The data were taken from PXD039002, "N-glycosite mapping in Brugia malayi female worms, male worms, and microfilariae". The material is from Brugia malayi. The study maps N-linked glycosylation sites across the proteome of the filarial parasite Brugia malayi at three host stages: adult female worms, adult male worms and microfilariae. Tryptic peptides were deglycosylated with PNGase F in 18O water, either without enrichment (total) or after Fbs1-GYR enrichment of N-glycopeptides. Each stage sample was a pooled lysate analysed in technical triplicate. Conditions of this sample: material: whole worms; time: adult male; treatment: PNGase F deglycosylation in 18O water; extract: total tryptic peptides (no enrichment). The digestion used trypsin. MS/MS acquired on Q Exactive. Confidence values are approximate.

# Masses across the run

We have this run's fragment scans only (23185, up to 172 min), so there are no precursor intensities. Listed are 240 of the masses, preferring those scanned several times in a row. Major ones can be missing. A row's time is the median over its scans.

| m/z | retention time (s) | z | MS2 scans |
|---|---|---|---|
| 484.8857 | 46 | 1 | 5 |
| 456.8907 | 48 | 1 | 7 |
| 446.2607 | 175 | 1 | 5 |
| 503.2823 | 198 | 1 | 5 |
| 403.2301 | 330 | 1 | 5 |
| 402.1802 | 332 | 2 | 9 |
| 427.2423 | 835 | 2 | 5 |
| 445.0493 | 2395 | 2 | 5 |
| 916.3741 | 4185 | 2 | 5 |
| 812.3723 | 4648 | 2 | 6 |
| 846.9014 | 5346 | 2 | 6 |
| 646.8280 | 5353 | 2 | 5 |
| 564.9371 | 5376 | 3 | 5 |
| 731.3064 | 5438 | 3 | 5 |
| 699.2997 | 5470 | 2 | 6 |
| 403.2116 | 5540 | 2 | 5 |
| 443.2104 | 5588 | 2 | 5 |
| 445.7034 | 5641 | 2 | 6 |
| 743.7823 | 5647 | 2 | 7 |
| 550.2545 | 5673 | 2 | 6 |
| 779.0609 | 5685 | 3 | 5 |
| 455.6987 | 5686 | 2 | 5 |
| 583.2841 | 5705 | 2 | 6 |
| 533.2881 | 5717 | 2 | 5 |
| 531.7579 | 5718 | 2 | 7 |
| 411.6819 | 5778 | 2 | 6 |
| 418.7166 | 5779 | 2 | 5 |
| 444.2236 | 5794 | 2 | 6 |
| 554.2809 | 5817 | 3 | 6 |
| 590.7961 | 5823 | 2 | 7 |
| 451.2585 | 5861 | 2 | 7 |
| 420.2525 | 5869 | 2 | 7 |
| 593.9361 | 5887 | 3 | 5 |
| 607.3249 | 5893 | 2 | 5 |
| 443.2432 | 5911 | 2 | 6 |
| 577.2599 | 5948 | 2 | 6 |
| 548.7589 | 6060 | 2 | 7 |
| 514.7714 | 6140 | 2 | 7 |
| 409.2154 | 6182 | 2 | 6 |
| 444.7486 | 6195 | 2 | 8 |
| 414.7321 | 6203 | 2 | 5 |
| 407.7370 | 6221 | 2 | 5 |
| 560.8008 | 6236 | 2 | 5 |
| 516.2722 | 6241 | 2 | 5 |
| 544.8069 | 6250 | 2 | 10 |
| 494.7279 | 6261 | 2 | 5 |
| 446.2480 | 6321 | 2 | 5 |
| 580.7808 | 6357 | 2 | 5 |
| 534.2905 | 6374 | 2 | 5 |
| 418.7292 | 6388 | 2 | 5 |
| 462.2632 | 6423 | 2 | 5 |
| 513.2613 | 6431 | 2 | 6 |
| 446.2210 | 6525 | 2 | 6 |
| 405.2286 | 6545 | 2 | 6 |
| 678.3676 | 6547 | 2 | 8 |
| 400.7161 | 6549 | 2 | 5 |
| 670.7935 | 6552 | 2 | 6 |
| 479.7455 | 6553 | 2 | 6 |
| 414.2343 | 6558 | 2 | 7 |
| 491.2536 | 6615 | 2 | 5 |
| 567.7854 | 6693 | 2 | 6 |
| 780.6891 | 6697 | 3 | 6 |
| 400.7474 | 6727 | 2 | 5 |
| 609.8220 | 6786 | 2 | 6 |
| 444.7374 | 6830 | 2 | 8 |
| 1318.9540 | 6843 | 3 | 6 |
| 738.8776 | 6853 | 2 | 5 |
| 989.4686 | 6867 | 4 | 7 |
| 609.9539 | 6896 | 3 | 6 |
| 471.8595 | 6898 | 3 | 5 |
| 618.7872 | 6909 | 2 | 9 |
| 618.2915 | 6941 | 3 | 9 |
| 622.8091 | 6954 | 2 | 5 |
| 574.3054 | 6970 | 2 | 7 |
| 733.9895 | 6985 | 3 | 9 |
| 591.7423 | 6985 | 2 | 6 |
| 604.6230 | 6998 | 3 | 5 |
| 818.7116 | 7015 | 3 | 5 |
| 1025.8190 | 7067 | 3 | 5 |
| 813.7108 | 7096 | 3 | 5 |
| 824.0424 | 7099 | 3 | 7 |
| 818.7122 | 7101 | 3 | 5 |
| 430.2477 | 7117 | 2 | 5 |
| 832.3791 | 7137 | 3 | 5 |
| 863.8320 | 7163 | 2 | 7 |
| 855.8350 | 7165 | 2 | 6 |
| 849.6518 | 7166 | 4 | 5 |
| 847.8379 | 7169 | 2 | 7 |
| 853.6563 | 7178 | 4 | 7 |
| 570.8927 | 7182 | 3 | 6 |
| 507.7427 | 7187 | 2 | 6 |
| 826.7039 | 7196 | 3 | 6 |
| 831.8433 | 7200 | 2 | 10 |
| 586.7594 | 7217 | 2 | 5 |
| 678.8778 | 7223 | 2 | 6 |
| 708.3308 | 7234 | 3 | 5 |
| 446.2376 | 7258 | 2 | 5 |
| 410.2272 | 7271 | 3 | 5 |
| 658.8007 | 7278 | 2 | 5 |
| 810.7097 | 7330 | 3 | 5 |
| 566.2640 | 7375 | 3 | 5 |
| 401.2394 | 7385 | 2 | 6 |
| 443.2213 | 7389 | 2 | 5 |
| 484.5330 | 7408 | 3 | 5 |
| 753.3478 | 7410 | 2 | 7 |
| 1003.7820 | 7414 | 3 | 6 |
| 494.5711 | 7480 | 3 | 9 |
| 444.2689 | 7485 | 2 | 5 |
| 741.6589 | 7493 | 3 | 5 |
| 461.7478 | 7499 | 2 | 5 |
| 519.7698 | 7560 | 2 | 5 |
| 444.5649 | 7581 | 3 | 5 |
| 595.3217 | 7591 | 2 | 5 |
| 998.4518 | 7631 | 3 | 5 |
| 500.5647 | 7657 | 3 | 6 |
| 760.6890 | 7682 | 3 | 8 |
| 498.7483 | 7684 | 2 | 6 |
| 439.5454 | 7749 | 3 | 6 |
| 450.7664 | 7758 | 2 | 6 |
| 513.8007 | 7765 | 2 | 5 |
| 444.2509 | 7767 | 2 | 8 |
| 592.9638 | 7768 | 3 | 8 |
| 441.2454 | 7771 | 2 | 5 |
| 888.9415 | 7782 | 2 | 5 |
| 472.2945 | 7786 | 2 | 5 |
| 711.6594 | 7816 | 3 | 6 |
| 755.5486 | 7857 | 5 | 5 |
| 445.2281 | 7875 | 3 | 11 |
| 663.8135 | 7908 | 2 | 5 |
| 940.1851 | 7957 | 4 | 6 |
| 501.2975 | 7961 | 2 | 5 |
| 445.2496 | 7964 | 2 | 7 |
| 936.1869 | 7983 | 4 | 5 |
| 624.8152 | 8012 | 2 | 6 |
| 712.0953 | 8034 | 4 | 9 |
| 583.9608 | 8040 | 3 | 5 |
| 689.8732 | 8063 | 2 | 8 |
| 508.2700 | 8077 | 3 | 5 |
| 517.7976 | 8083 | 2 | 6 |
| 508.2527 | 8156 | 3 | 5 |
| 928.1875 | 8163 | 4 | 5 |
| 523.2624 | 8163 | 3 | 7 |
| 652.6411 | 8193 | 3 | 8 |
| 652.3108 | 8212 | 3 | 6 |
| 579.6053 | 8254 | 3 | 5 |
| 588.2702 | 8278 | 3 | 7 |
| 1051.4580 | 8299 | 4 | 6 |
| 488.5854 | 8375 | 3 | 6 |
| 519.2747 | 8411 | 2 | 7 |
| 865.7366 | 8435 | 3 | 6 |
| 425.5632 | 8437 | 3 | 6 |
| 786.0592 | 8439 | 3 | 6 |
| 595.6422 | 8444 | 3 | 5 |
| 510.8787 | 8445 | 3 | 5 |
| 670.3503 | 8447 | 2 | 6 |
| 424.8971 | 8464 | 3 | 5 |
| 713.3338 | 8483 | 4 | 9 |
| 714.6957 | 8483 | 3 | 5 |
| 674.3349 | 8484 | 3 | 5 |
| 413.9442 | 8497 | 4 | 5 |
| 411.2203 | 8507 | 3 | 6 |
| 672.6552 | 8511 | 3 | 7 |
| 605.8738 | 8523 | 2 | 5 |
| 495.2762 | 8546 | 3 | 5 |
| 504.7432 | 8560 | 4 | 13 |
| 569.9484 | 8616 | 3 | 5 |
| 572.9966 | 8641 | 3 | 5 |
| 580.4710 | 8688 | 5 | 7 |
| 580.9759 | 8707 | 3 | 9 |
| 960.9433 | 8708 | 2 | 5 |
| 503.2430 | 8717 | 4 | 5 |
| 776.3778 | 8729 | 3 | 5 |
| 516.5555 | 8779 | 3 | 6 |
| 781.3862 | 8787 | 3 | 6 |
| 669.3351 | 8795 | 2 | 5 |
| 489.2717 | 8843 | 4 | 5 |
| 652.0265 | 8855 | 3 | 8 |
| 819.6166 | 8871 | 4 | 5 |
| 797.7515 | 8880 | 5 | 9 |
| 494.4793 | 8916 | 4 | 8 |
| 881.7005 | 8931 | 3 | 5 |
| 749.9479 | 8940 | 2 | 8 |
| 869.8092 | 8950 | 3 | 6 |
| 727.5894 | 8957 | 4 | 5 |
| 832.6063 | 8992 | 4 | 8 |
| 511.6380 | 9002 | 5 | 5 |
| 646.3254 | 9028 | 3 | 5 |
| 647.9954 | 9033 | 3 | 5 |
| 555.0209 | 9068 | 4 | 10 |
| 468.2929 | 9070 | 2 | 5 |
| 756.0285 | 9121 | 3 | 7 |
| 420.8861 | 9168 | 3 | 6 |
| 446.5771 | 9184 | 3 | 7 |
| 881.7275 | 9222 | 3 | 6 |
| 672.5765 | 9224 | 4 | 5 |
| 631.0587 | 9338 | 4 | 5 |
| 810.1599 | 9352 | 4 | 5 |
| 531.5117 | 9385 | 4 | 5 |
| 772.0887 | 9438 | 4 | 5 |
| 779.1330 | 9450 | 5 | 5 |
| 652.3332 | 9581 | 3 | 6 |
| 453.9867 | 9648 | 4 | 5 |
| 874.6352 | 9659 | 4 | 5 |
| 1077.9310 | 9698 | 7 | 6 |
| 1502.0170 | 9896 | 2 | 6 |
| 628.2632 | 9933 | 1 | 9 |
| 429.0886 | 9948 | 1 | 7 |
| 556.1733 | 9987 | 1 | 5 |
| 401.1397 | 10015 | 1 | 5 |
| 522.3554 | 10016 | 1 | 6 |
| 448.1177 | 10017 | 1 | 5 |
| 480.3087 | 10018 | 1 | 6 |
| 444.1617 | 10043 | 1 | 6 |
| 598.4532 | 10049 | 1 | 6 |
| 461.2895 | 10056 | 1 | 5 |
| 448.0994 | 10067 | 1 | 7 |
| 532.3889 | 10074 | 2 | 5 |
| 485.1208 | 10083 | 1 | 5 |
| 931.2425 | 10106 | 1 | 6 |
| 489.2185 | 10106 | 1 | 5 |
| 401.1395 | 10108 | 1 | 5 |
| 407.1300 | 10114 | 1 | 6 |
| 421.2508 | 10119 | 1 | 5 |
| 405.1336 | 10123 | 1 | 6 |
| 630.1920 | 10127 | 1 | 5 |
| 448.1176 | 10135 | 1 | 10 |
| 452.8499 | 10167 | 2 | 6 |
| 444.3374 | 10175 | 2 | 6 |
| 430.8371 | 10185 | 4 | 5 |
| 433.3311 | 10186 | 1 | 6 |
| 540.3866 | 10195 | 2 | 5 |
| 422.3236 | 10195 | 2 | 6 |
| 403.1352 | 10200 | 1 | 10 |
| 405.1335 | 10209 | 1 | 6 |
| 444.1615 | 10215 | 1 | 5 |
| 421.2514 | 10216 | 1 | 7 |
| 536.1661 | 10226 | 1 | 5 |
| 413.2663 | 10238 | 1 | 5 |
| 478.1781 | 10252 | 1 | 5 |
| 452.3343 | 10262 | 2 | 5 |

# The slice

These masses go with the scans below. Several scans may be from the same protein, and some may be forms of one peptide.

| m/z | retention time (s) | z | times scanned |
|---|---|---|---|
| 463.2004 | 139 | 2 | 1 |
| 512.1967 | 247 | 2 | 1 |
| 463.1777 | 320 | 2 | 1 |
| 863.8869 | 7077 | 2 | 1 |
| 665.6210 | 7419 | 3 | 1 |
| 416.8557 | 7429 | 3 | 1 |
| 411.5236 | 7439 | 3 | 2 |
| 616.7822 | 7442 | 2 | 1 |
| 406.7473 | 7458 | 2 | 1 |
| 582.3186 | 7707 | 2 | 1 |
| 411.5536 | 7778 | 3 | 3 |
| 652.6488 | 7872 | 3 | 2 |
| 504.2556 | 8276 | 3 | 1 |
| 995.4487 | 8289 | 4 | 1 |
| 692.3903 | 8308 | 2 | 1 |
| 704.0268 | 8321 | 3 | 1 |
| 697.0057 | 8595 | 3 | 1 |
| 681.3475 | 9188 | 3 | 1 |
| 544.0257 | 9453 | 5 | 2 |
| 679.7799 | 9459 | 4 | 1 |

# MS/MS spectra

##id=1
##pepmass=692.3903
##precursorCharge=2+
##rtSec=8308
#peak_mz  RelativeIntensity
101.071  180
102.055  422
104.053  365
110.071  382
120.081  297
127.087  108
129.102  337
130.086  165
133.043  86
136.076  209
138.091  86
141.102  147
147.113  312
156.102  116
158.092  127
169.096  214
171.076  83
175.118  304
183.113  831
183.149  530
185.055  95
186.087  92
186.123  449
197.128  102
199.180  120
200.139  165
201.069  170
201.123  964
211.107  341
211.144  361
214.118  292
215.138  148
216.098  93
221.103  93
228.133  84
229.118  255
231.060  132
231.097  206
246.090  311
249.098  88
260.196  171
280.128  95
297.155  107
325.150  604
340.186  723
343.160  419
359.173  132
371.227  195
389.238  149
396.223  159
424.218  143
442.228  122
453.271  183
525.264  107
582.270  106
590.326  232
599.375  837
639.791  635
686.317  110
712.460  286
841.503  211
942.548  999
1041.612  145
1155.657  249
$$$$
Proposed sequence: EVNVTEIPIEIK (99%)
Assigned peaks: 102.055: a1, 129.102: y1-H2O, 130.086: y1-NH3, 147.113: y1, 183.149: internal IP-CO, 186.123: internal VN-CO, 201.123: a2, 211.107: b2-H2O, 211.144: internal IP, 214.118: internal VN, 229.118: b2, 231.097: internal TE, 260.196: y2, 325.150: b3-H2O, 340.186: internal EIP, 343.160: b3, 371.227: y3-H2O, 389.238: y3, 424.218: b4-H2O, 442.228: b4, 453.271: internal EIPI, 525.264: b5-H2O, 599.375: y5, 712.460: y6, 841.503: y7, 942.548: y8, 1041.612: y9, 1155.657: y10

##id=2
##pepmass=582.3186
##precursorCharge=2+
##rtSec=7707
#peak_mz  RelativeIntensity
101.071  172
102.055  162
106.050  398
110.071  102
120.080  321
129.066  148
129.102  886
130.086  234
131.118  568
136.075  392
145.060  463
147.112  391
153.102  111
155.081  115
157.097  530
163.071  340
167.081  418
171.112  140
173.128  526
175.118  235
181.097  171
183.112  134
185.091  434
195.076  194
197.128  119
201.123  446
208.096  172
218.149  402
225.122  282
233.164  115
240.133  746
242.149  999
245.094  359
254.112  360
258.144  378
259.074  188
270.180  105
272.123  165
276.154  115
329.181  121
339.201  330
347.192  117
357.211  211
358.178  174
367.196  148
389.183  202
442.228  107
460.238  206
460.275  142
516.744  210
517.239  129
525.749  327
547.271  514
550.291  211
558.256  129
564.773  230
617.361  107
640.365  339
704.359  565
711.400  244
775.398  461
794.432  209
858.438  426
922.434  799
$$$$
Proposed sequence: GVTVLFSPSIGS (99%)
Assigned peaks: 106.050: y1, 120.080: imm. F, 129.102: a2, 145.060: y2-H2O, 157.097: b2, 163.071: y2, 240.133: b3-H2O, 254.112: internal SPS-H2O, 258.144: b3, 272.123: internal SPS, 276.154: y3, 339.201: b4-H2O, 357.211: b4, 442.228: y5-H2O, 460.238: y5, 547.271: y6, 617.361: b6
Probable second peptide in the scan: IQM[Oxidation]APM[Oxidation]IEAK (2+), giving 147.112: y1, 218.149: y2, 242.149: b2, 347.192: y3, 389.183: b3, 460.275: y4, 704.359: y6, 775.398: y7, 922.434: y8

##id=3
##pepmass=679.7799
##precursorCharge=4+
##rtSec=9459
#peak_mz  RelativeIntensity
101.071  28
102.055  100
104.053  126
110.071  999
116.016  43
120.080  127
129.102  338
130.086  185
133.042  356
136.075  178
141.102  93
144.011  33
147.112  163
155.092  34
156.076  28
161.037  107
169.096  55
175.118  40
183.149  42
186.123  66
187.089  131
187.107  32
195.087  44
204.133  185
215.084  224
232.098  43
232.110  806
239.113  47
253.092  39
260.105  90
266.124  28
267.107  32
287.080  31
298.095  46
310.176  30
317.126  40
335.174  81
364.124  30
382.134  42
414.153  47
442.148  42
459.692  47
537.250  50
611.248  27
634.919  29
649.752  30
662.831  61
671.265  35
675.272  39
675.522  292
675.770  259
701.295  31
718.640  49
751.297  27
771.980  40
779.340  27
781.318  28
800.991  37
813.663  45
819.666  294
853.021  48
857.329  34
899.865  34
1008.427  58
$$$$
Proposed sequence: C[Carbamidomethyl]VGSC[Carbamidomethyl]HGGSTGTHQEKDHEDAMMGK (90%)
Assigned peaks: 101.071: imm. Q, 102.055: imm. E, 104.053: imm. M, 110.071: imm. H, 129.102: y1-H2O, 130.086: y1-NH3, 133.042: a1, 147.112: y1, 186.123: y2-H2O, 187.107: y2-NH3, 195.087: internal HG, 204.133: y2, 232.110: a2, 239.113: internal TH, 253.092: internal DH, 260.105: b2, 266.124: internal HQ, 267.107: internal HE, 298.095: internal C[Carbamidomethyl]H, 317.126: b3, 335.174: y3, 364.124: internal DHE-H2O, 382.134: internal DHE, 442.148: internal GSC[Carbamidomethyl]H, 459.692: y8^2, 537.250: y5, 649.752: b13^2, 675.272: precursor-H2O^4, 675.522: precursor-NH3^4, 675.770: precursor-NH3^4 M+1, 701.295: y12-NH3^2, 781.318: y7, 819.666: y23^3, 857.329: b24^3, 899.865: b17^2, 1008.427: y19^2

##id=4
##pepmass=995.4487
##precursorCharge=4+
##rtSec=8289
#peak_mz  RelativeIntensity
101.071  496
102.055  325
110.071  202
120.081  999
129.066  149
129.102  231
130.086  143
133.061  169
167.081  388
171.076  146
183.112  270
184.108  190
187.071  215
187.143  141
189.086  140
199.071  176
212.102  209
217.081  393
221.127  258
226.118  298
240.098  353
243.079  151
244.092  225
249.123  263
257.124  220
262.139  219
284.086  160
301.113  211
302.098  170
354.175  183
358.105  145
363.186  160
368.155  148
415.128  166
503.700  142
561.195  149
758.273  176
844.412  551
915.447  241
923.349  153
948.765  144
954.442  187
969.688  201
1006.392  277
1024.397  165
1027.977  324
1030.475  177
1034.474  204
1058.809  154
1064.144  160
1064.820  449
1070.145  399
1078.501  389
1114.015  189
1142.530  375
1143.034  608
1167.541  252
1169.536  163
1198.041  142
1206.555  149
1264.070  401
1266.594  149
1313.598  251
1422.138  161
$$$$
Proposed sequence: QMDGEGGTFTLSEVDQGATFEQQQQVHDAPQQQTDK (99%)
Assigned peaks: 101.071: a1, 102.055: imm. E, 110.071: imm. H, 120.081: imm. F, 129.066: internal GA, 129.102: y1-H2O, 130.086: y1-NH3, 187.071: internal GE, 189.086: internal SE-CO, 199.071: internal SE-H2O, 217.081: internal SE, 221.127: internal TF-CO, 226.118: internal PQ, 243.079: b2-NH3, 244.092: internal DQ, 249.123: internal TF, 257.124: internal QQ, 262.139: y2, 284.086: internal DGE-H2O, 301.113: internal DQG, 302.098: internal DGE, 354.175: internal PQQ, 358.105: b3-NH3, 363.186: y3, 415.128: b4-NH3, 561.195: b5, 758.273: b8-H2O, 844.412: y7, 915.447: y8, 923.349: b9, 954.442: y16^2, 1006.392: b10-H2O, 1024.397: b10, 1027.977: y17^2, 1030.475: y9, 1078.501: y18^2, 1114.015: y19^2, 1142.530: y20^2, 1143.034: y20^2 M+1, 1167.541: y10, 1198.041: y21-NH3^2, 1206.555: y21^2, 1264.070: y22^2, 1266.594: y11, 1313.598: y23^2

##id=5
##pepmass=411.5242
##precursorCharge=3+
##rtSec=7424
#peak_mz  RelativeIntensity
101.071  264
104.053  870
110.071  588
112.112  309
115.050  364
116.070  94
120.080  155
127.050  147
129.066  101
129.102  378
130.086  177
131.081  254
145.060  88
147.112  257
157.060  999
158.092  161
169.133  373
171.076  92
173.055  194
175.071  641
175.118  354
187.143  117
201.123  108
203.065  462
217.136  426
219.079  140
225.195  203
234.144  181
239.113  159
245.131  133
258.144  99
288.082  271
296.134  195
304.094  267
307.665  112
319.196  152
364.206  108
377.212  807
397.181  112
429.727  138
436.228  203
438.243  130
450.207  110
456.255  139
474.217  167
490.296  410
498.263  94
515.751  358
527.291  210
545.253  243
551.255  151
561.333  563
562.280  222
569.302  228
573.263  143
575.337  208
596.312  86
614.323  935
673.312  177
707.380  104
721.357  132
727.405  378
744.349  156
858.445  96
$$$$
Proposed sequence: SDGDMISAHTAK (99%)
Assigned peaks: 104.053: imm. M, 110.071: imm. H, 129.102: y1-H2O, 130.086: y1-NH3, 147.112: y1, 175.071: a2, 201.123: y2-NH3, 203.065: b2, 288.082: internal DGD, 296.134: internal SAH, 304.094: internal GDM, 307.665: y6^2, 319.196: y3, 364.206: y7^2, 397.181: internal SAHT, 429.727: y8^2, 438.243: y4-H2O, 456.255: y4, 515.751: y10^2, 527.291: y5, 573.263: y11^2, 596.312: y6-H2O, 614.323: y6, 727.405: y7, 858.445: y8
Probable second peptide in the scan: KESEAQAITTR (3+), giving 175.118: y1, 258.144: b2, 377.212: y3, 474.217: b4, 490.296: y4, 545.253: b5, 561.333: y5, 673.312: b6, 744.349: b7

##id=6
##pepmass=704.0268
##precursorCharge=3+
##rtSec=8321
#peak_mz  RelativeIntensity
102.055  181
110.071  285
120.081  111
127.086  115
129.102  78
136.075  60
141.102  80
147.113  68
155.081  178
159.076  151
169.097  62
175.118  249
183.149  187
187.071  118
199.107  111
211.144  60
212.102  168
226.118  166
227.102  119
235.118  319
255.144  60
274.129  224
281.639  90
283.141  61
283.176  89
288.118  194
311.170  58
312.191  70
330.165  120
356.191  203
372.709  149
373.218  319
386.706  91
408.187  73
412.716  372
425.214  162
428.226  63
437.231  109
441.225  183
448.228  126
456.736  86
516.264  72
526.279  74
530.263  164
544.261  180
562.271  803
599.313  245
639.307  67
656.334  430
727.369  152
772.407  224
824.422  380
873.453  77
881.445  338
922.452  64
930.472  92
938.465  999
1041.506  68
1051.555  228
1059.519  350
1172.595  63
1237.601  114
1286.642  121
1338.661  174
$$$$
Proposed sequence: HPGGVNPITGEIGGPAGPEPTR (99%)
Assigned peaks: 102.055: imm. E, 110.071: imm. H, 127.086: internal PG-CO, 141.102: internal PA-CO, 155.081: internal PG, 159.076: internal TG, 169.097: internal PA, 175.118: y1, 183.149: internal PI-CO, 187.071: internal GE, 199.107: internal PT, 211.144: internal PI, 212.102: internal NP, 226.118: internal GPA, 227.102: internal PE, 235.118: b2, 274.129: b3-H2O, 281.639: b6^2, 283.141: internal GGPA, 288.118: internal TGE, 311.170: internal VNP, 312.191: internal PIT, 330.165: b7^2, 356.191: y3-NH3, 373.218: y3, 386.706: b8^2, 412.716: y8^2, 425.214: internal PGGVN, 428.226: b9-H2O^2, 437.231: b9^2, 441.225: y9^2, 448.228: b5, 456.736: b10-H2O^2, 526.279: y11^2, 530.263: b11^2, 544.261: b6-H2O, 562.271: b6, 599.313: y5, 639.307: y6-NH3, 656.334: y6, 727.369: y7, 772.407: b8, 824.422: y8, 873.453: b9, 881.445: y9, 930.472: b10, 938.465: y10, 1041.506: b11-H2O, 1051.555: y11, 1059.519: b11, 1172.595: b12, 1286.642: b14, 1338.661: y14

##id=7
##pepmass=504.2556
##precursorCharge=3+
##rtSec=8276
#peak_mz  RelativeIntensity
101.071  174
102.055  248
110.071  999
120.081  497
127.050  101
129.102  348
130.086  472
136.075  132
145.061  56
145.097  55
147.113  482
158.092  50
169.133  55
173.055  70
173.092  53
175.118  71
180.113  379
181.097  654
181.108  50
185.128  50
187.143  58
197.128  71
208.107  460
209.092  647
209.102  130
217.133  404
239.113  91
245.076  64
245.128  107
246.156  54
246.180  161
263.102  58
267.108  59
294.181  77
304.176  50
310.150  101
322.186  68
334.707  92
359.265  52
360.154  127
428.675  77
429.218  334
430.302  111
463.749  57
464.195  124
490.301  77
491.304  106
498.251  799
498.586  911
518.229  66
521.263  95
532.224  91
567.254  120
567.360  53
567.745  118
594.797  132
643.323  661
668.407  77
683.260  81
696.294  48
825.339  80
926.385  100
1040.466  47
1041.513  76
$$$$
Proposed sequence: QPPFDEETHAIVK (99%)
Assigned peaks: 101.071: a1, 102.055: imm. E, 110.071: imm. H, 120.081: imm. F, 129.102: y1-H2O, 130.086: y1-NH3, 147.113: y1, 181.108: internal HA-CO, 185.128: internal AI, 208.107: b2-H2O, 209.092: b2-NH3, 209.102: internal HA, 217.133: internal PF-CO, 239.113: internal TH, 245.076: internal DE, 245.128: internal PF, 246.180: y2, 263.102: internal FD, 310.150: internal THA, 322.186: internal HAI, 334.707: y6^2, 359.265: y3, 360.154: internal PFD, 429.218: y11^3, 430.302: y4, 463.749: y8^2, 498.251: precursor-H2O^3, 498.586: precursor-H2O^3 M+1, 521.263: y9^2, 532.224: b9-H2O^2, 567.254: b5-H2O, 567.360: y5, 567.745: b10-H2O^2, 594.797: y10^2, 643.323: y11^2, 668.407: y6, 696.294: b6-H2O, 825.339: b7-H2O, 926.385: b8-H2O, 1041.513: y9

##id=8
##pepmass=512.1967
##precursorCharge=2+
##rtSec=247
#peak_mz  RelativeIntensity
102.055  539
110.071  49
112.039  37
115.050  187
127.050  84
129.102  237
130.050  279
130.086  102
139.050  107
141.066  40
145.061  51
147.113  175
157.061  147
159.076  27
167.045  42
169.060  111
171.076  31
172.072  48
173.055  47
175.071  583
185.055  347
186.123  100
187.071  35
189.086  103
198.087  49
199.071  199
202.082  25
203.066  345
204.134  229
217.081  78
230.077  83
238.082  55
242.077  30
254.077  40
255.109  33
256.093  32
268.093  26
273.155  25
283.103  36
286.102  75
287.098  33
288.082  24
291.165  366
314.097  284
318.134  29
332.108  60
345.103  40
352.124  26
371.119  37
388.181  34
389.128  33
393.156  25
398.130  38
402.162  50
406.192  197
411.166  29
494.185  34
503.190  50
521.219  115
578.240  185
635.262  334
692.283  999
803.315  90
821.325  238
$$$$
Proposed sequence: DSEGGGN[Deamidated]DSGK (99%)
Assigned peaks: 102.055: imm. E, 115.050: internal GG, 127.050: internal SG-H2O, 129.102: y1-H2O, 130.086: y1-NH3, 145.061: internal SG, 147.113: y1, 159.076: internal EG-CO, 169.060: internal EG-H2O, 172.072: internal GGG, 173.055: internal GN[Deamidated], 175.071: a2, 185.055: b2-H2O, 186.123: y2-H2O, 187.071: internal EG, 189.086: internal SE-CO, 199.071: internal SE-H2O, 203.066: b2, 204.134: y2, 217.081: internal SE, 230.077: internal GGN[Deamidated], 273.155: y3-H2O, 287.098: internal GGGN[Deamidated], 288.082: internal GN[Deamidated]D, 291.165: y3, 314.097: b3-H2O, 318.134: y7^2, 332.108: b3, 345.103: internal GGN[Deamidated]D, 371.119: b4-H2O, 388.181: y4-H2O, 389.128: b4, 402.162: y9-H2O^2, 406.192: y4, 411.166: y9^2, 503.190: precursor-H2O^2, 521.219: y5, 578.240: y6, 635.262: y7, 692.283: y8, 803.315: y9-H2O, 821.325: y9

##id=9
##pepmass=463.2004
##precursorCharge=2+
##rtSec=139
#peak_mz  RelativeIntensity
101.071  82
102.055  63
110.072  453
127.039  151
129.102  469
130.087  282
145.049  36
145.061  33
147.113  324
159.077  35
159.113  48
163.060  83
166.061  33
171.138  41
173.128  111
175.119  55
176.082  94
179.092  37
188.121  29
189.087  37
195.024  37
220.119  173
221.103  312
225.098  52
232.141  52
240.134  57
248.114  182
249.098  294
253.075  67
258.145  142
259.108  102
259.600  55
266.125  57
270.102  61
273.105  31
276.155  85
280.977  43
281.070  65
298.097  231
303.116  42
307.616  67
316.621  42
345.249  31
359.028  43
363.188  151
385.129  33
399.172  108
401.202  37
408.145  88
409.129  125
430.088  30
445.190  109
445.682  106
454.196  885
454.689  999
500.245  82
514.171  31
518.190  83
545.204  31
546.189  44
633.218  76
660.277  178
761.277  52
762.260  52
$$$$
Proposed sequence: QHC[Carbamidomethyl]HSEK (99%)
Assigned peaks: 101.071: a1, 102.055: imm. E, 110.072: imm. H, 129.102: y1-H2O, 130.087: y1-NH3, 147.113: y1, 225.098: internal HS, 248.114: b2-H2O, 249.098: b2-NH3, 258.145: y2-H2O, 266.125: b2, 270.102: internal HC[Carbamidomethyl]-CO, 273.105: b4-H2O^2, 276.155: y2, 298.097: internal HC[Carbamidomethyl], 316.621: b5-H2O^2, 363.188: y3, 385.129: internal C[Carbamidomethyl]HS, 399.172: y6^2, 408.145: b3-H2O, 409.129: b3-NH3, 454.196: precursor-H2O^2, 454.689: precursor-NH3^2, 500.245: y4, 514.171: internal C[Carbamidomethyl]HSE, 545.204: b4-H2O, 546.189: b4-NH3, 633.218: b5-NH3, 660.277: y5, 761.277: b6-H2O, 762.260: b6-NH3

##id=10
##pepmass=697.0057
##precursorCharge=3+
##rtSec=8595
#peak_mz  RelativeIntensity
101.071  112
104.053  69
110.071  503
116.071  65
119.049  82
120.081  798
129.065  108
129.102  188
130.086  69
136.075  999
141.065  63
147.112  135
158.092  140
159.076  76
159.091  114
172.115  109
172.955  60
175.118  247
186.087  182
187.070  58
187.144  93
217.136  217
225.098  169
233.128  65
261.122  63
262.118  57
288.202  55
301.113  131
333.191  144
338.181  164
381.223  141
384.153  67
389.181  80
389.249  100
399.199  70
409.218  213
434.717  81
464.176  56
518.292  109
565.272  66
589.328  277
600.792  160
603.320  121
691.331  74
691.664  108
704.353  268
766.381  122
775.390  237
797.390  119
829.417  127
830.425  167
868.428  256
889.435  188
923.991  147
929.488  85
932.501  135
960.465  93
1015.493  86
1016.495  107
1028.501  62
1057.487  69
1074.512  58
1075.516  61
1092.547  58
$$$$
Proposed sequence: ASLHPYQAFNANADAETLR (99%)
Assigned peaks: 101.071: imm. Q, 110.071: imm. H, 120.081: imm. F, 136.075: imm. Y, 141.065: b2-H2O, 158.092: y1-NH3, 159.076: b2, 175.118: y1, 186.087: internal NA, 187.070: internal AD, 233.128: internal PY-CO, 261.122: internal PY, 262.118: internal FN, 288.202: y2, 301.113: internal NAD, 338.181: internal SLH, 381.223: a4, 389.181: internal PYQ, 389.249: y3, 399.199: b7^2, 409.218: b4, 434.717: b8^2, 518.292: y4, 565.272: b10^2, 589.328: y5, 600.792: b11^2, 691.331: precursor-NH3^3, 691.664: precursor-NH3^3 M+1, 704.353: y6, 775.390: y7, 797.390: b7, 868.428: b8, 889.435: y8, 960.465: y9, 1015.493: b9, 1016.495: b9 M+1, 1057.487: y10-NH3, 1074.512: y10, 1075.516: y10 M+1

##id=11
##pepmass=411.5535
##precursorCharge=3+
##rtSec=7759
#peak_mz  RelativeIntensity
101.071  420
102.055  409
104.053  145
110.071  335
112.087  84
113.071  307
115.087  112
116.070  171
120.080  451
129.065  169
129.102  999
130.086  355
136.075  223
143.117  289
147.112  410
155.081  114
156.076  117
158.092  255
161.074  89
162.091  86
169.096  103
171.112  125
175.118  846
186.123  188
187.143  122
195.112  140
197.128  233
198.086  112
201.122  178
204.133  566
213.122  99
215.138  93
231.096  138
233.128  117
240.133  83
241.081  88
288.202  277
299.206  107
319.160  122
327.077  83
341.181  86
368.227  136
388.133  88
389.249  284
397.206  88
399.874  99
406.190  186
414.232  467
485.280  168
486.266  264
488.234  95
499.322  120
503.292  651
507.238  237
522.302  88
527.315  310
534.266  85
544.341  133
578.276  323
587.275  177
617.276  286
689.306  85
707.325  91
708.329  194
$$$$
Proposed sequence: KGLDIQATSDGK (99%)
Assigned peaks: 101.071: imm. Q, 129.102: y1-H2O, 130.086: y1-NH3, 147.112: y1, 169.096: b2-NH3, 186.123: b2, 204.133: y2, 299.206: b3, 319.160: y3, 397.206: b4-NH3, 406.190: y4, 414.232: b4, 499.322: a5, 507.238: y5, 527.315: b5, 578.276: y6, 689.306: y7-NH3
Probable second peptide in the scan: KTEEEINTLR (3+), giving 175.118: y1, 288.202: y2, 389.249: y3, 488.234: b4, 503.292: y4, 617.276: b5

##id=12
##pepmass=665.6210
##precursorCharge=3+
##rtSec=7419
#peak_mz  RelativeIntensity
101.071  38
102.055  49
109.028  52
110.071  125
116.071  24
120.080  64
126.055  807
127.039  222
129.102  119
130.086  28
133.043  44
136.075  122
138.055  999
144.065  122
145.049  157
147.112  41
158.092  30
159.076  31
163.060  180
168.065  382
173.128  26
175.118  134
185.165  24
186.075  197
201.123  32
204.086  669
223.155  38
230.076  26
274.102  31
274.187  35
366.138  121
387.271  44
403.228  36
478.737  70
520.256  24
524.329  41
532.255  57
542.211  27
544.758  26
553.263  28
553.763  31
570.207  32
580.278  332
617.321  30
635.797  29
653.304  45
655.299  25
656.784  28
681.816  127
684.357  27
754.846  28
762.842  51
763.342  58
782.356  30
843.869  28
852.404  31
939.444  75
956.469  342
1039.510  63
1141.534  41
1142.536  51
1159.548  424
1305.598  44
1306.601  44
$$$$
Proposed sequence: N[Glycan:HexNAc2Hex3Fuc1]GTC[Carbamidomethyl]HLVR (90%)
Assigned peaks: 110.071: imm. H, 133.043: imm. C(cam), 138.055: ox HexNAc fragment, 144.065: ox HexNAc fragment, 158.092: y1-NH3, 159.076: internal GT, 168.065: ox HexNAc-2H2O, 175.118: y1, 186.075: ox HexNAc-H2O, 204.086: ox HexNAc, 274.187: y2, 366.138: ox HexHexNAc, 387.271: y3, 478.737: Y0^2, 524.329: y4, 542.211: a5, 570.207: b5, 580.278: Y1^2, 653.304: Y1+Fuc^2, 681.816: Y2^2, 684.357: y5, 754.846: Y2+Fuc^2, 762.842: Y3^2, 763.342: Y3^2 M+1, 782.356: b7, 843.869: Y4^2, 956.469: Y0, 1159.548: Y1, 1305.598: Y1+Fuc, 1306.601: Y1+Fuc M+1

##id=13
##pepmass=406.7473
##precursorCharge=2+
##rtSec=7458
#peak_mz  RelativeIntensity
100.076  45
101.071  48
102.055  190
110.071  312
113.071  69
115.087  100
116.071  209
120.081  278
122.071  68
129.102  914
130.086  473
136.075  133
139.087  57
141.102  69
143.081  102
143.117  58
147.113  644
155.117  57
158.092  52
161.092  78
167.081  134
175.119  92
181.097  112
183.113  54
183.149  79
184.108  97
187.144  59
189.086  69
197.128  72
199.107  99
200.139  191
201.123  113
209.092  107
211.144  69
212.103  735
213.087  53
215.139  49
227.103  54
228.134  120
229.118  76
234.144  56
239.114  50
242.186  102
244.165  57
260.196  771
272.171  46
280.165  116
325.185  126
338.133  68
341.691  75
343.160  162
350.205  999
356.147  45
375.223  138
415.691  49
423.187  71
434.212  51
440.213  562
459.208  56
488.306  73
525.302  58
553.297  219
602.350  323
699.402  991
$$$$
Proposed sequence: IPNIDLK (99%)
Assigned peaks: 129.102: y1-H2O, 130.086: y1-NH3, 147.113: y1, 183.149: a2, 184.108: internal PN-CO, 200.139: internal NI-CO, 201.123: internal ID-CO, 211.144: b2, 212.103: internal PN, 228.134: internal NI, 229.118: internal ID, 242.186: y2-H2O, 260.196: y2, 325.185: b3, 341.691: y6-NH3^2, 343.160: internal NID, 350.205: y6^2, 375.223: y3, 440.213: internal PNID, 488.306: y4, 525.302: a5, 553.297: b5, 602.350: y5, 699.402: y6

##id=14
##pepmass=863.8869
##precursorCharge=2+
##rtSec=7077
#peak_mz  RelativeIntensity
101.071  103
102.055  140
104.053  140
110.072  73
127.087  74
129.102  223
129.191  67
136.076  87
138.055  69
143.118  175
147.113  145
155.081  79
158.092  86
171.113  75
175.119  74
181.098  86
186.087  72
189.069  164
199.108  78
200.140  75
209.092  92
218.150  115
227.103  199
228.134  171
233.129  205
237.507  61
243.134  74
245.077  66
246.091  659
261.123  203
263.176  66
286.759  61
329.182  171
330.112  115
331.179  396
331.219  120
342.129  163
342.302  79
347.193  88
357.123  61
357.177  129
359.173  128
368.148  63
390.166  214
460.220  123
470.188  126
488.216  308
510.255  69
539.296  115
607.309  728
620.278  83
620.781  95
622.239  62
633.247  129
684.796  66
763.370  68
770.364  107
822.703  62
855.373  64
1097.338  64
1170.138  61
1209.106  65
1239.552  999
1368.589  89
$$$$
Proposed sequence: MGGLEPEDQYPYEAK (99%)
Assigned peaks: 101.071: imm. Q, 102.055: imm. E, 104.053: imm. M, 129.102: y1-H2O, 136.076: imm. Y, 143.118: internal GL-CO, 147.113: y1, 171.113: internal GL, 189.069: b2, 199.108: internal EP-CO, 200.140: y2-H2O, 209.092: internal EP-H2O, 218.150: y2, 227.103: internal EP, 228.134: internal GGL, 233.129: internal YP-CO, 243.134: internal LE, 245.077: internal ED, 246.091: b3, 261.123: internal YP, 329.182: y3-H2O, 331.179: a4, 342.129: internal PED, 347.193: y3, 357.177: internal GGLE, 359.173: b4, 390.166: internal PYE, 460.220: a5, 470.188: internal PEDQ, 488.216: b5, 510.255: y4, 607.309: y5, 620.278: y10^2, 620.781: y10^2 M+1, 633.247: internal PEDQY, 684.796: y11^2, 770.364: y6, 855.373: precursor-NH3^2, 1239.552: y10, 1368.589: y11

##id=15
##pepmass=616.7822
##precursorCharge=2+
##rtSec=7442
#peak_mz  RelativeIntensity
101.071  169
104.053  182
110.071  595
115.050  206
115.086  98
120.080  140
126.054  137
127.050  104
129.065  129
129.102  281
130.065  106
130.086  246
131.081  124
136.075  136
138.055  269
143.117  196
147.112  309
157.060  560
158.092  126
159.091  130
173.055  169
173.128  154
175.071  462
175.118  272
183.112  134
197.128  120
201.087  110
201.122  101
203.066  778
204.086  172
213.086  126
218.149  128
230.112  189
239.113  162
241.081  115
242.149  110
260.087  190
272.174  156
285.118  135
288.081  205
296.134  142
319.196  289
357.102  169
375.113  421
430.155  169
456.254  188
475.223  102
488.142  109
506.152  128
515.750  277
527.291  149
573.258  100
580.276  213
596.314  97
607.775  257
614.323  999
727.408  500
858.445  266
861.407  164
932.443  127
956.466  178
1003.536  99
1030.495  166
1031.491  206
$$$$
The same neutral mass as scan 5, at another charge and at about the same time. The peaks in common include that scan's y1, y3, y4, y5, y6, y7, y8 and y10^2.
Proposed sequence: SDGDMISAHTAK (99%)
Assigned peaks: 104.053: imm. M, 110.071: imm. H, 129.102: y1-H2O, 130.086: y1-NH3, 147.112: y1, 173.055: internal DG, 175.071: a2, 201.122: y2-NH3, 203.066: b2, 218.149: y2, 239.113: internal HT, 260.087: b3, 288.081: internal DGD, 296.134: internal SAH, 319.196: y3, 357.102: b4-H2O, 375.113: b4, 456.254: y4, 488.142: b5-H2O, 506.152: b5, 515.750: y10^2, 527.291: y5, 596.314: y6-H2O, 607.775: precursor-H2O^2, 614.323: y6, 727.408: y7, 858.445: y8, 1030.495: y10, 1031.491: y10 M+1

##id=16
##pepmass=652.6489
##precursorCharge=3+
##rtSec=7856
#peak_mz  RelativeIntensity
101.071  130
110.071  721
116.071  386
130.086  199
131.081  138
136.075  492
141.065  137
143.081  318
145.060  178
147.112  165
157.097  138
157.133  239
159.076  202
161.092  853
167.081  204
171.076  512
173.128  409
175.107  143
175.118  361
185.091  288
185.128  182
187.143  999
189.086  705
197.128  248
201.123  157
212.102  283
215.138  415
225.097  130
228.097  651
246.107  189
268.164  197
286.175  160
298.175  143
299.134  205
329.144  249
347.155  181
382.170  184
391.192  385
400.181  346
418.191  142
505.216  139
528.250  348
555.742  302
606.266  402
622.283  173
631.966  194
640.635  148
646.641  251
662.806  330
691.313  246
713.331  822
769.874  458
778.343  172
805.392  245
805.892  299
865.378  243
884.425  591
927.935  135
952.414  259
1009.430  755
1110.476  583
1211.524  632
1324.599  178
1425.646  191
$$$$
Proposed sequence: TSGTAITLTTGSSSYHSER (99%)
Assigned peaks: 110.071: imm. H, 131.081: internal GT-CO, 136.075: imm. Y, 141.065: internal GT-H2O, 145.060: internal SG, 157.133: internal AI-CO, 159.076: internal GT, 161.092: a2, 171.076: b2-H2O, 175.118: y1, 185.128: internal AI, 187.143: internal IT-CO, 189.086: b2, 197.128: internal IT-H2O, 215.138: internal IT, 225.097: internal HS, 228.097: b3-H2O, 246.107: b3, 268.164: internal TAI-H2O, 286.175: internal TAI, 329.144: b4-H2O, 347.155: b4, 391.192: y3, 400.181: b5-H2O, 418.191: b5, 505.216: y9^2, 528.250: y4, 555.742: y10^2, 606.266: y11^2, 646.641: precursor-H2O^3, 662.806: y12^2, 691.313: y5, 713.331: y13^2, 769.874: y14^2, 778.343: y6, 805.392: y15^2, 805.892: y15^2 M+1, 865.378: y7, 884.425: y17^2, 927.935: y18^2, 952.414: y8, 1009.430: y9, 1110.476: y10, 1211.524: y11, 1324.599: y12, 1425.646: y13

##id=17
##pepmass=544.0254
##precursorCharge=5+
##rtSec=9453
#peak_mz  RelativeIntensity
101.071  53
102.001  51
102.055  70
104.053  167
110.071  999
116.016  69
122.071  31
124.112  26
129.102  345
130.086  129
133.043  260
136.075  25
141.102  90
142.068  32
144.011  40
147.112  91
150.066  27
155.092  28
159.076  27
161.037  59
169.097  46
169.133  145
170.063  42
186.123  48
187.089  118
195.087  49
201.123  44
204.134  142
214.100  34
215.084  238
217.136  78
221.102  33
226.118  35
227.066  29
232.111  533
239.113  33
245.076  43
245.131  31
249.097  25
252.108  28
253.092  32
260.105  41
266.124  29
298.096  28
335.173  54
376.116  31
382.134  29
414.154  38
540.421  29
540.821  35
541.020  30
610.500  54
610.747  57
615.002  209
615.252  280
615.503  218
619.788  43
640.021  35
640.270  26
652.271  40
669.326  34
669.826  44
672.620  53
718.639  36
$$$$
The same neutral mass as scan 3, at another charge and at about the same time. Recurring here: that scan's b2, y1, y2 and y3.
Proposed sequence: C[Carbamidomethyl]VGSC[Carbamidomethyl]HGGSTGTHQEKDHEDAMMGK (90%)
Assigned peaks: 101.071: imm. Q, 102.055: imm. E, 104.053: imm. M, 110.071: imm. H, 129.102: y1-H2O, 130.086: y1-NH3, 133.043: a1, 147.112: y1, 159.076: internal TG, 186.123: y2-H2O, 195.087: internal HG, 204.134: y2, 221.102: internal TH-H2O, 227.066: internal ED-H2O, 232.111: a2, 239.113: internal TH, 245.076: internal ED, 252.108: internal HGG, 253.092: internal DH, 260.105: b2, 266.124: internal HQ, 298.096: internal C[Carbamidomethyl]H, 335.173: y3, 382.134: internal DHE, 540.421: precursor-H2O^5, 652.271: y6, 672.620: y19^3

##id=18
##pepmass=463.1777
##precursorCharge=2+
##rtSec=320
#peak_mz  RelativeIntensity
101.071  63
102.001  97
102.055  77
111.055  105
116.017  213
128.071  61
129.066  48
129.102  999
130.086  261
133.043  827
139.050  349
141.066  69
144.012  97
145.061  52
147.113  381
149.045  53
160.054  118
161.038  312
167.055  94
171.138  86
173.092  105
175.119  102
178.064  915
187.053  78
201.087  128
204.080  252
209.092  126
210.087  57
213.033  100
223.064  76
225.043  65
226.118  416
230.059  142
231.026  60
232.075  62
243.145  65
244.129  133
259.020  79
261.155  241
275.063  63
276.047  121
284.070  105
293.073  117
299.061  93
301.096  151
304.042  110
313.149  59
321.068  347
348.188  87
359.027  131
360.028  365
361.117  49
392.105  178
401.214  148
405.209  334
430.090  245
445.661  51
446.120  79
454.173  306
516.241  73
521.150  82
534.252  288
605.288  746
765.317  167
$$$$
Proposed sequence: C[Carbamidomethyl]C[Carbamidomethyl]AEGSNK (99%)
Assigned peaks: 102.055: imm. E, 129.102: y1-H2O, 130.086: y1-NH3, 133.043: a1, 147.113: y1, 243.145: y2-H2O, 244.129: y2-NH3, 261.155: y2, 293.073: a2, 321.068: b2, 348.188: y3, 361.117: internal C[Carbamidomethyl]AE, 392.105: b3, 405.209: y4, 454.173: precursor-H2O^2, 516.241: y5-H2O, 521.150: b4, 534.252: y5, 605.288: y6, 765.317: y7

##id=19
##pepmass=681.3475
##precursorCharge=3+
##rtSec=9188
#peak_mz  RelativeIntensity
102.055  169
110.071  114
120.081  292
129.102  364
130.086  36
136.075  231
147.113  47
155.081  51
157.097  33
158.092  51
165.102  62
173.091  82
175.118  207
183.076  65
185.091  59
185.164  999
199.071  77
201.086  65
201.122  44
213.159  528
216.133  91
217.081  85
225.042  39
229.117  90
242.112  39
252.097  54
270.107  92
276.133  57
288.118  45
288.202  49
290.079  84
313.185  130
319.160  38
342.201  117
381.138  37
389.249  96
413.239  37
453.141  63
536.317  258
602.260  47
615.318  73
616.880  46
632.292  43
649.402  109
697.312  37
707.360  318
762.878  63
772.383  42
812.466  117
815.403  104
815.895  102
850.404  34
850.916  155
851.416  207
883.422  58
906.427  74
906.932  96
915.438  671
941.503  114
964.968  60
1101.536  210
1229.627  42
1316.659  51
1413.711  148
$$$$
Proposed sequence: LVEASEPSKC[Carbamidomethyl]EYIFTLR (99%)
Assigned peaks: 102.055: imm. E, 120.081: imm. F, 136.075: imm. Y, 157.097: internal PS-CO, 158.092: y1-NH3, 173.091: internal EA-CO, 175.118: y1, 183.076: internal EA-H2O, 185.091: internal PS, 185.164: a2, 199.071: internal SE-H2O, 201.086: internal EA, 201.122: internal VE-CO, 213.159: b2, 216.133: internal SK, 217.081: internal SE, 229.117: internal VE, 270.107: internal EAS-H2O, 288.118: internal EAS, 288.202: y2, 290.079: internal C[Carbamidomethyl]E, 313.185: internal PSK, 342.201: b3, 389.249: y3, 413.239: b4, 453.141: internal C[Carbamidomethyl]EY, 536.317: y4, 602.260: internal PSKC[Carbamidomethyl]E, 615.318: y9^2, 649.402: y5, 697.312: b12^2, 707.360: y11^2, 762.878: y12-H2O^2, 812.466: y6, 815.403: y13^2, 850.916: y14^2, 851.416: y14^2 M+1, 906.427: y15-H2O^2, 906.932: y15-NH3^2, 915.438: y15^2, 964.968: y16^2, 1229.627: y9, 1316.659: y10, 1413.711: y11

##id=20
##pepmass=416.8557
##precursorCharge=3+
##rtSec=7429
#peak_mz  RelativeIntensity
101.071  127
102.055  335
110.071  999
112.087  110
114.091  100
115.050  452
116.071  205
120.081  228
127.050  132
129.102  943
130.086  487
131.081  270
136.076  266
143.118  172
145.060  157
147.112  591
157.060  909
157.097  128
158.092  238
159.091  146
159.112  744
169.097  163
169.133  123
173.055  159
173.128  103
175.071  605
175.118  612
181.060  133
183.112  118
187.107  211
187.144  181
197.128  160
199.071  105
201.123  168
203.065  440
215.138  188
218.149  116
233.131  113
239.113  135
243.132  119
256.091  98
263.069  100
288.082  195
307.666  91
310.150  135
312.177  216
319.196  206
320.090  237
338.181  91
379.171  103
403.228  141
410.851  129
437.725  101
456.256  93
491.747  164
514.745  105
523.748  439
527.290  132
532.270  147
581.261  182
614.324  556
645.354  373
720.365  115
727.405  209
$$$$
Compared with scan 5, the neutral mass is about 15.99 Da heavier. Recurring here: scan 5's b2, y1, y3, y4, y5, y6, y6^2 and y7. Moved by the same mass, divided by the ion's charge: that scan's y8^2 to 437.725, y10^2 to 523.748, y11^2 to 581.261.
Proposed sequence: SDGDM[Oxidation]ISAHTAK (99%)
Assigned peaks: 110.071: imm. H, 129.102: y1-H2O, 130.086: y1-NH3, 147.112: y1, 175.071: a2, 201.123: y2-NH3, 203.065: b2, 218.149: y2, 288.082: internal DGD, 307.666: y6^2, 310.150: internal AHT, 319.196: y3, 320.090: internal GDM[Oxidation], 410.851: precursor-H2O^3, 437.725: y8^2, 456.256: y4, 491.747: y10-CH4SO^2, 514.745: y10-H2O^2, 523.748: y10^2, 527.290: y5, 581.261: y11^2, 614.324: y6, 727.405: y7

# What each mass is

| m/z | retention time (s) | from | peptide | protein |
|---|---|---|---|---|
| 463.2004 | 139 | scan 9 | QHC[Carbamidomethyl]HSEK | Uncharacterized protein (A8Q956) |
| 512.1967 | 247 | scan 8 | DSEGGGN[Deamidated]DSGK | Bma-lfi-1.1 |
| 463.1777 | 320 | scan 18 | C[Carbamidomethyl]C[Carbamidomethyl]AEGSNK | Uncharacterized protein (A8Q956) |
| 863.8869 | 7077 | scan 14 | MGGLEPEDQYPYEAK | Bma-tag-196 |
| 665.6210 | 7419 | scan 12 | N[Glycan:HexNAc2Hex3Fuc1]GTC[Carbamidomethyl]HLVR | Bma-tag-196 |
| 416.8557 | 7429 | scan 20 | SDGDM[Oxidation]ISAHTAK | Bma-lfi-1.1 |
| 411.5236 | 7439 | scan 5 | SDGDMISAHTAK | Bma-lfi-1.1 |
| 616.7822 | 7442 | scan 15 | SDGDMISAHTAK | Bma-lfi-1.1 |
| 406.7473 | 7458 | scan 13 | IPNIDLK | Glucosidase 2 subunit beta (A0A0H5SMP7) |
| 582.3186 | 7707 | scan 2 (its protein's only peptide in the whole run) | GVTVLFSPSIGS | Uncharacterized protein (A0A4E9FKK2) (rests on one peptide) |
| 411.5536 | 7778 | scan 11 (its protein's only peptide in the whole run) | KGLDIQATSDGK | Bma-rpl-28 (rests on one peptide) |
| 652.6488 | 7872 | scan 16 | TSGTAITLTTGSSSYHSER | Bma-lfi-1.1 |
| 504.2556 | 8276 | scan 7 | QPPFDEETHAIVK | Glucosidase 2 subunit beta (A0A0H5SMP7) |
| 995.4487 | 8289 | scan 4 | QMDGEGGTFTLSEVDQGATFEQQQQVHDAPQQQTDK | Bma-lfi-1.1 |
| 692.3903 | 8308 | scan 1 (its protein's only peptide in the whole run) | EVNVTEIPIEIK | Bm10401 (A0A1I9GD44) (rests on one peptide) |
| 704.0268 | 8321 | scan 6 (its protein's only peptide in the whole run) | HPGGVNPITGEIGGPAGPEPTR | Succinate dehydrogenase assembly factor 4, mitochondrial (A0A0I9N7F4) (rests on one peptide) |
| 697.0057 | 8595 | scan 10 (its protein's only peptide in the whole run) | ASLHPYQAFNANADAETLR | Bma-nex-2 (rests on one peptide) |
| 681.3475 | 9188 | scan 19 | LVEASEPSKC[Carbamidomethyl]EYIFTLR | Glucosidase 2 subunit beta (A0A0H5SMP7) |
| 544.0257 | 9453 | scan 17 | C[Carbamidomethyl]VGSC[Carbamidomethyl]HGGSTGTHQEKDHEDAMMGK | Uncharacterized protein (A8Q956) |
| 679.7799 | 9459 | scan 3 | C[Carbamidomethyl]VGSC[Carbamidomethyl]HGGSTGTHQEKDHEDAMMGK | Uncharacterized protein (A8Q956) |

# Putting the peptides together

- Scans 3, 9, 17 and 18: 3 peptides of Uncharacterized protein (Bm1_46770, A8Q956). These scans cover residues 29-68 of its 68 residues.
- Scans 4, 5, 8, 15, 16 and 20: 4 peptides of Major antigen, putative (Bma-lfi-1.1, A0A4E9FCT2). These scans cover residues 1942-1983 and 1987-2022 of its 2029 residues.
- Scans 7, 13 and 19: 3 peptides of Glucosidase 2 subunit beta (Bm7665, A0A0H5SMP7). These scans cover residues 352-371 and 494-510 of its 528 residues.
- Scans 12 and 14: 2 peptides of BMA-TAG-196 (Bma-tag-196, A0A0J9XKB3). These scans cover residues 331-353 of its 467 residues.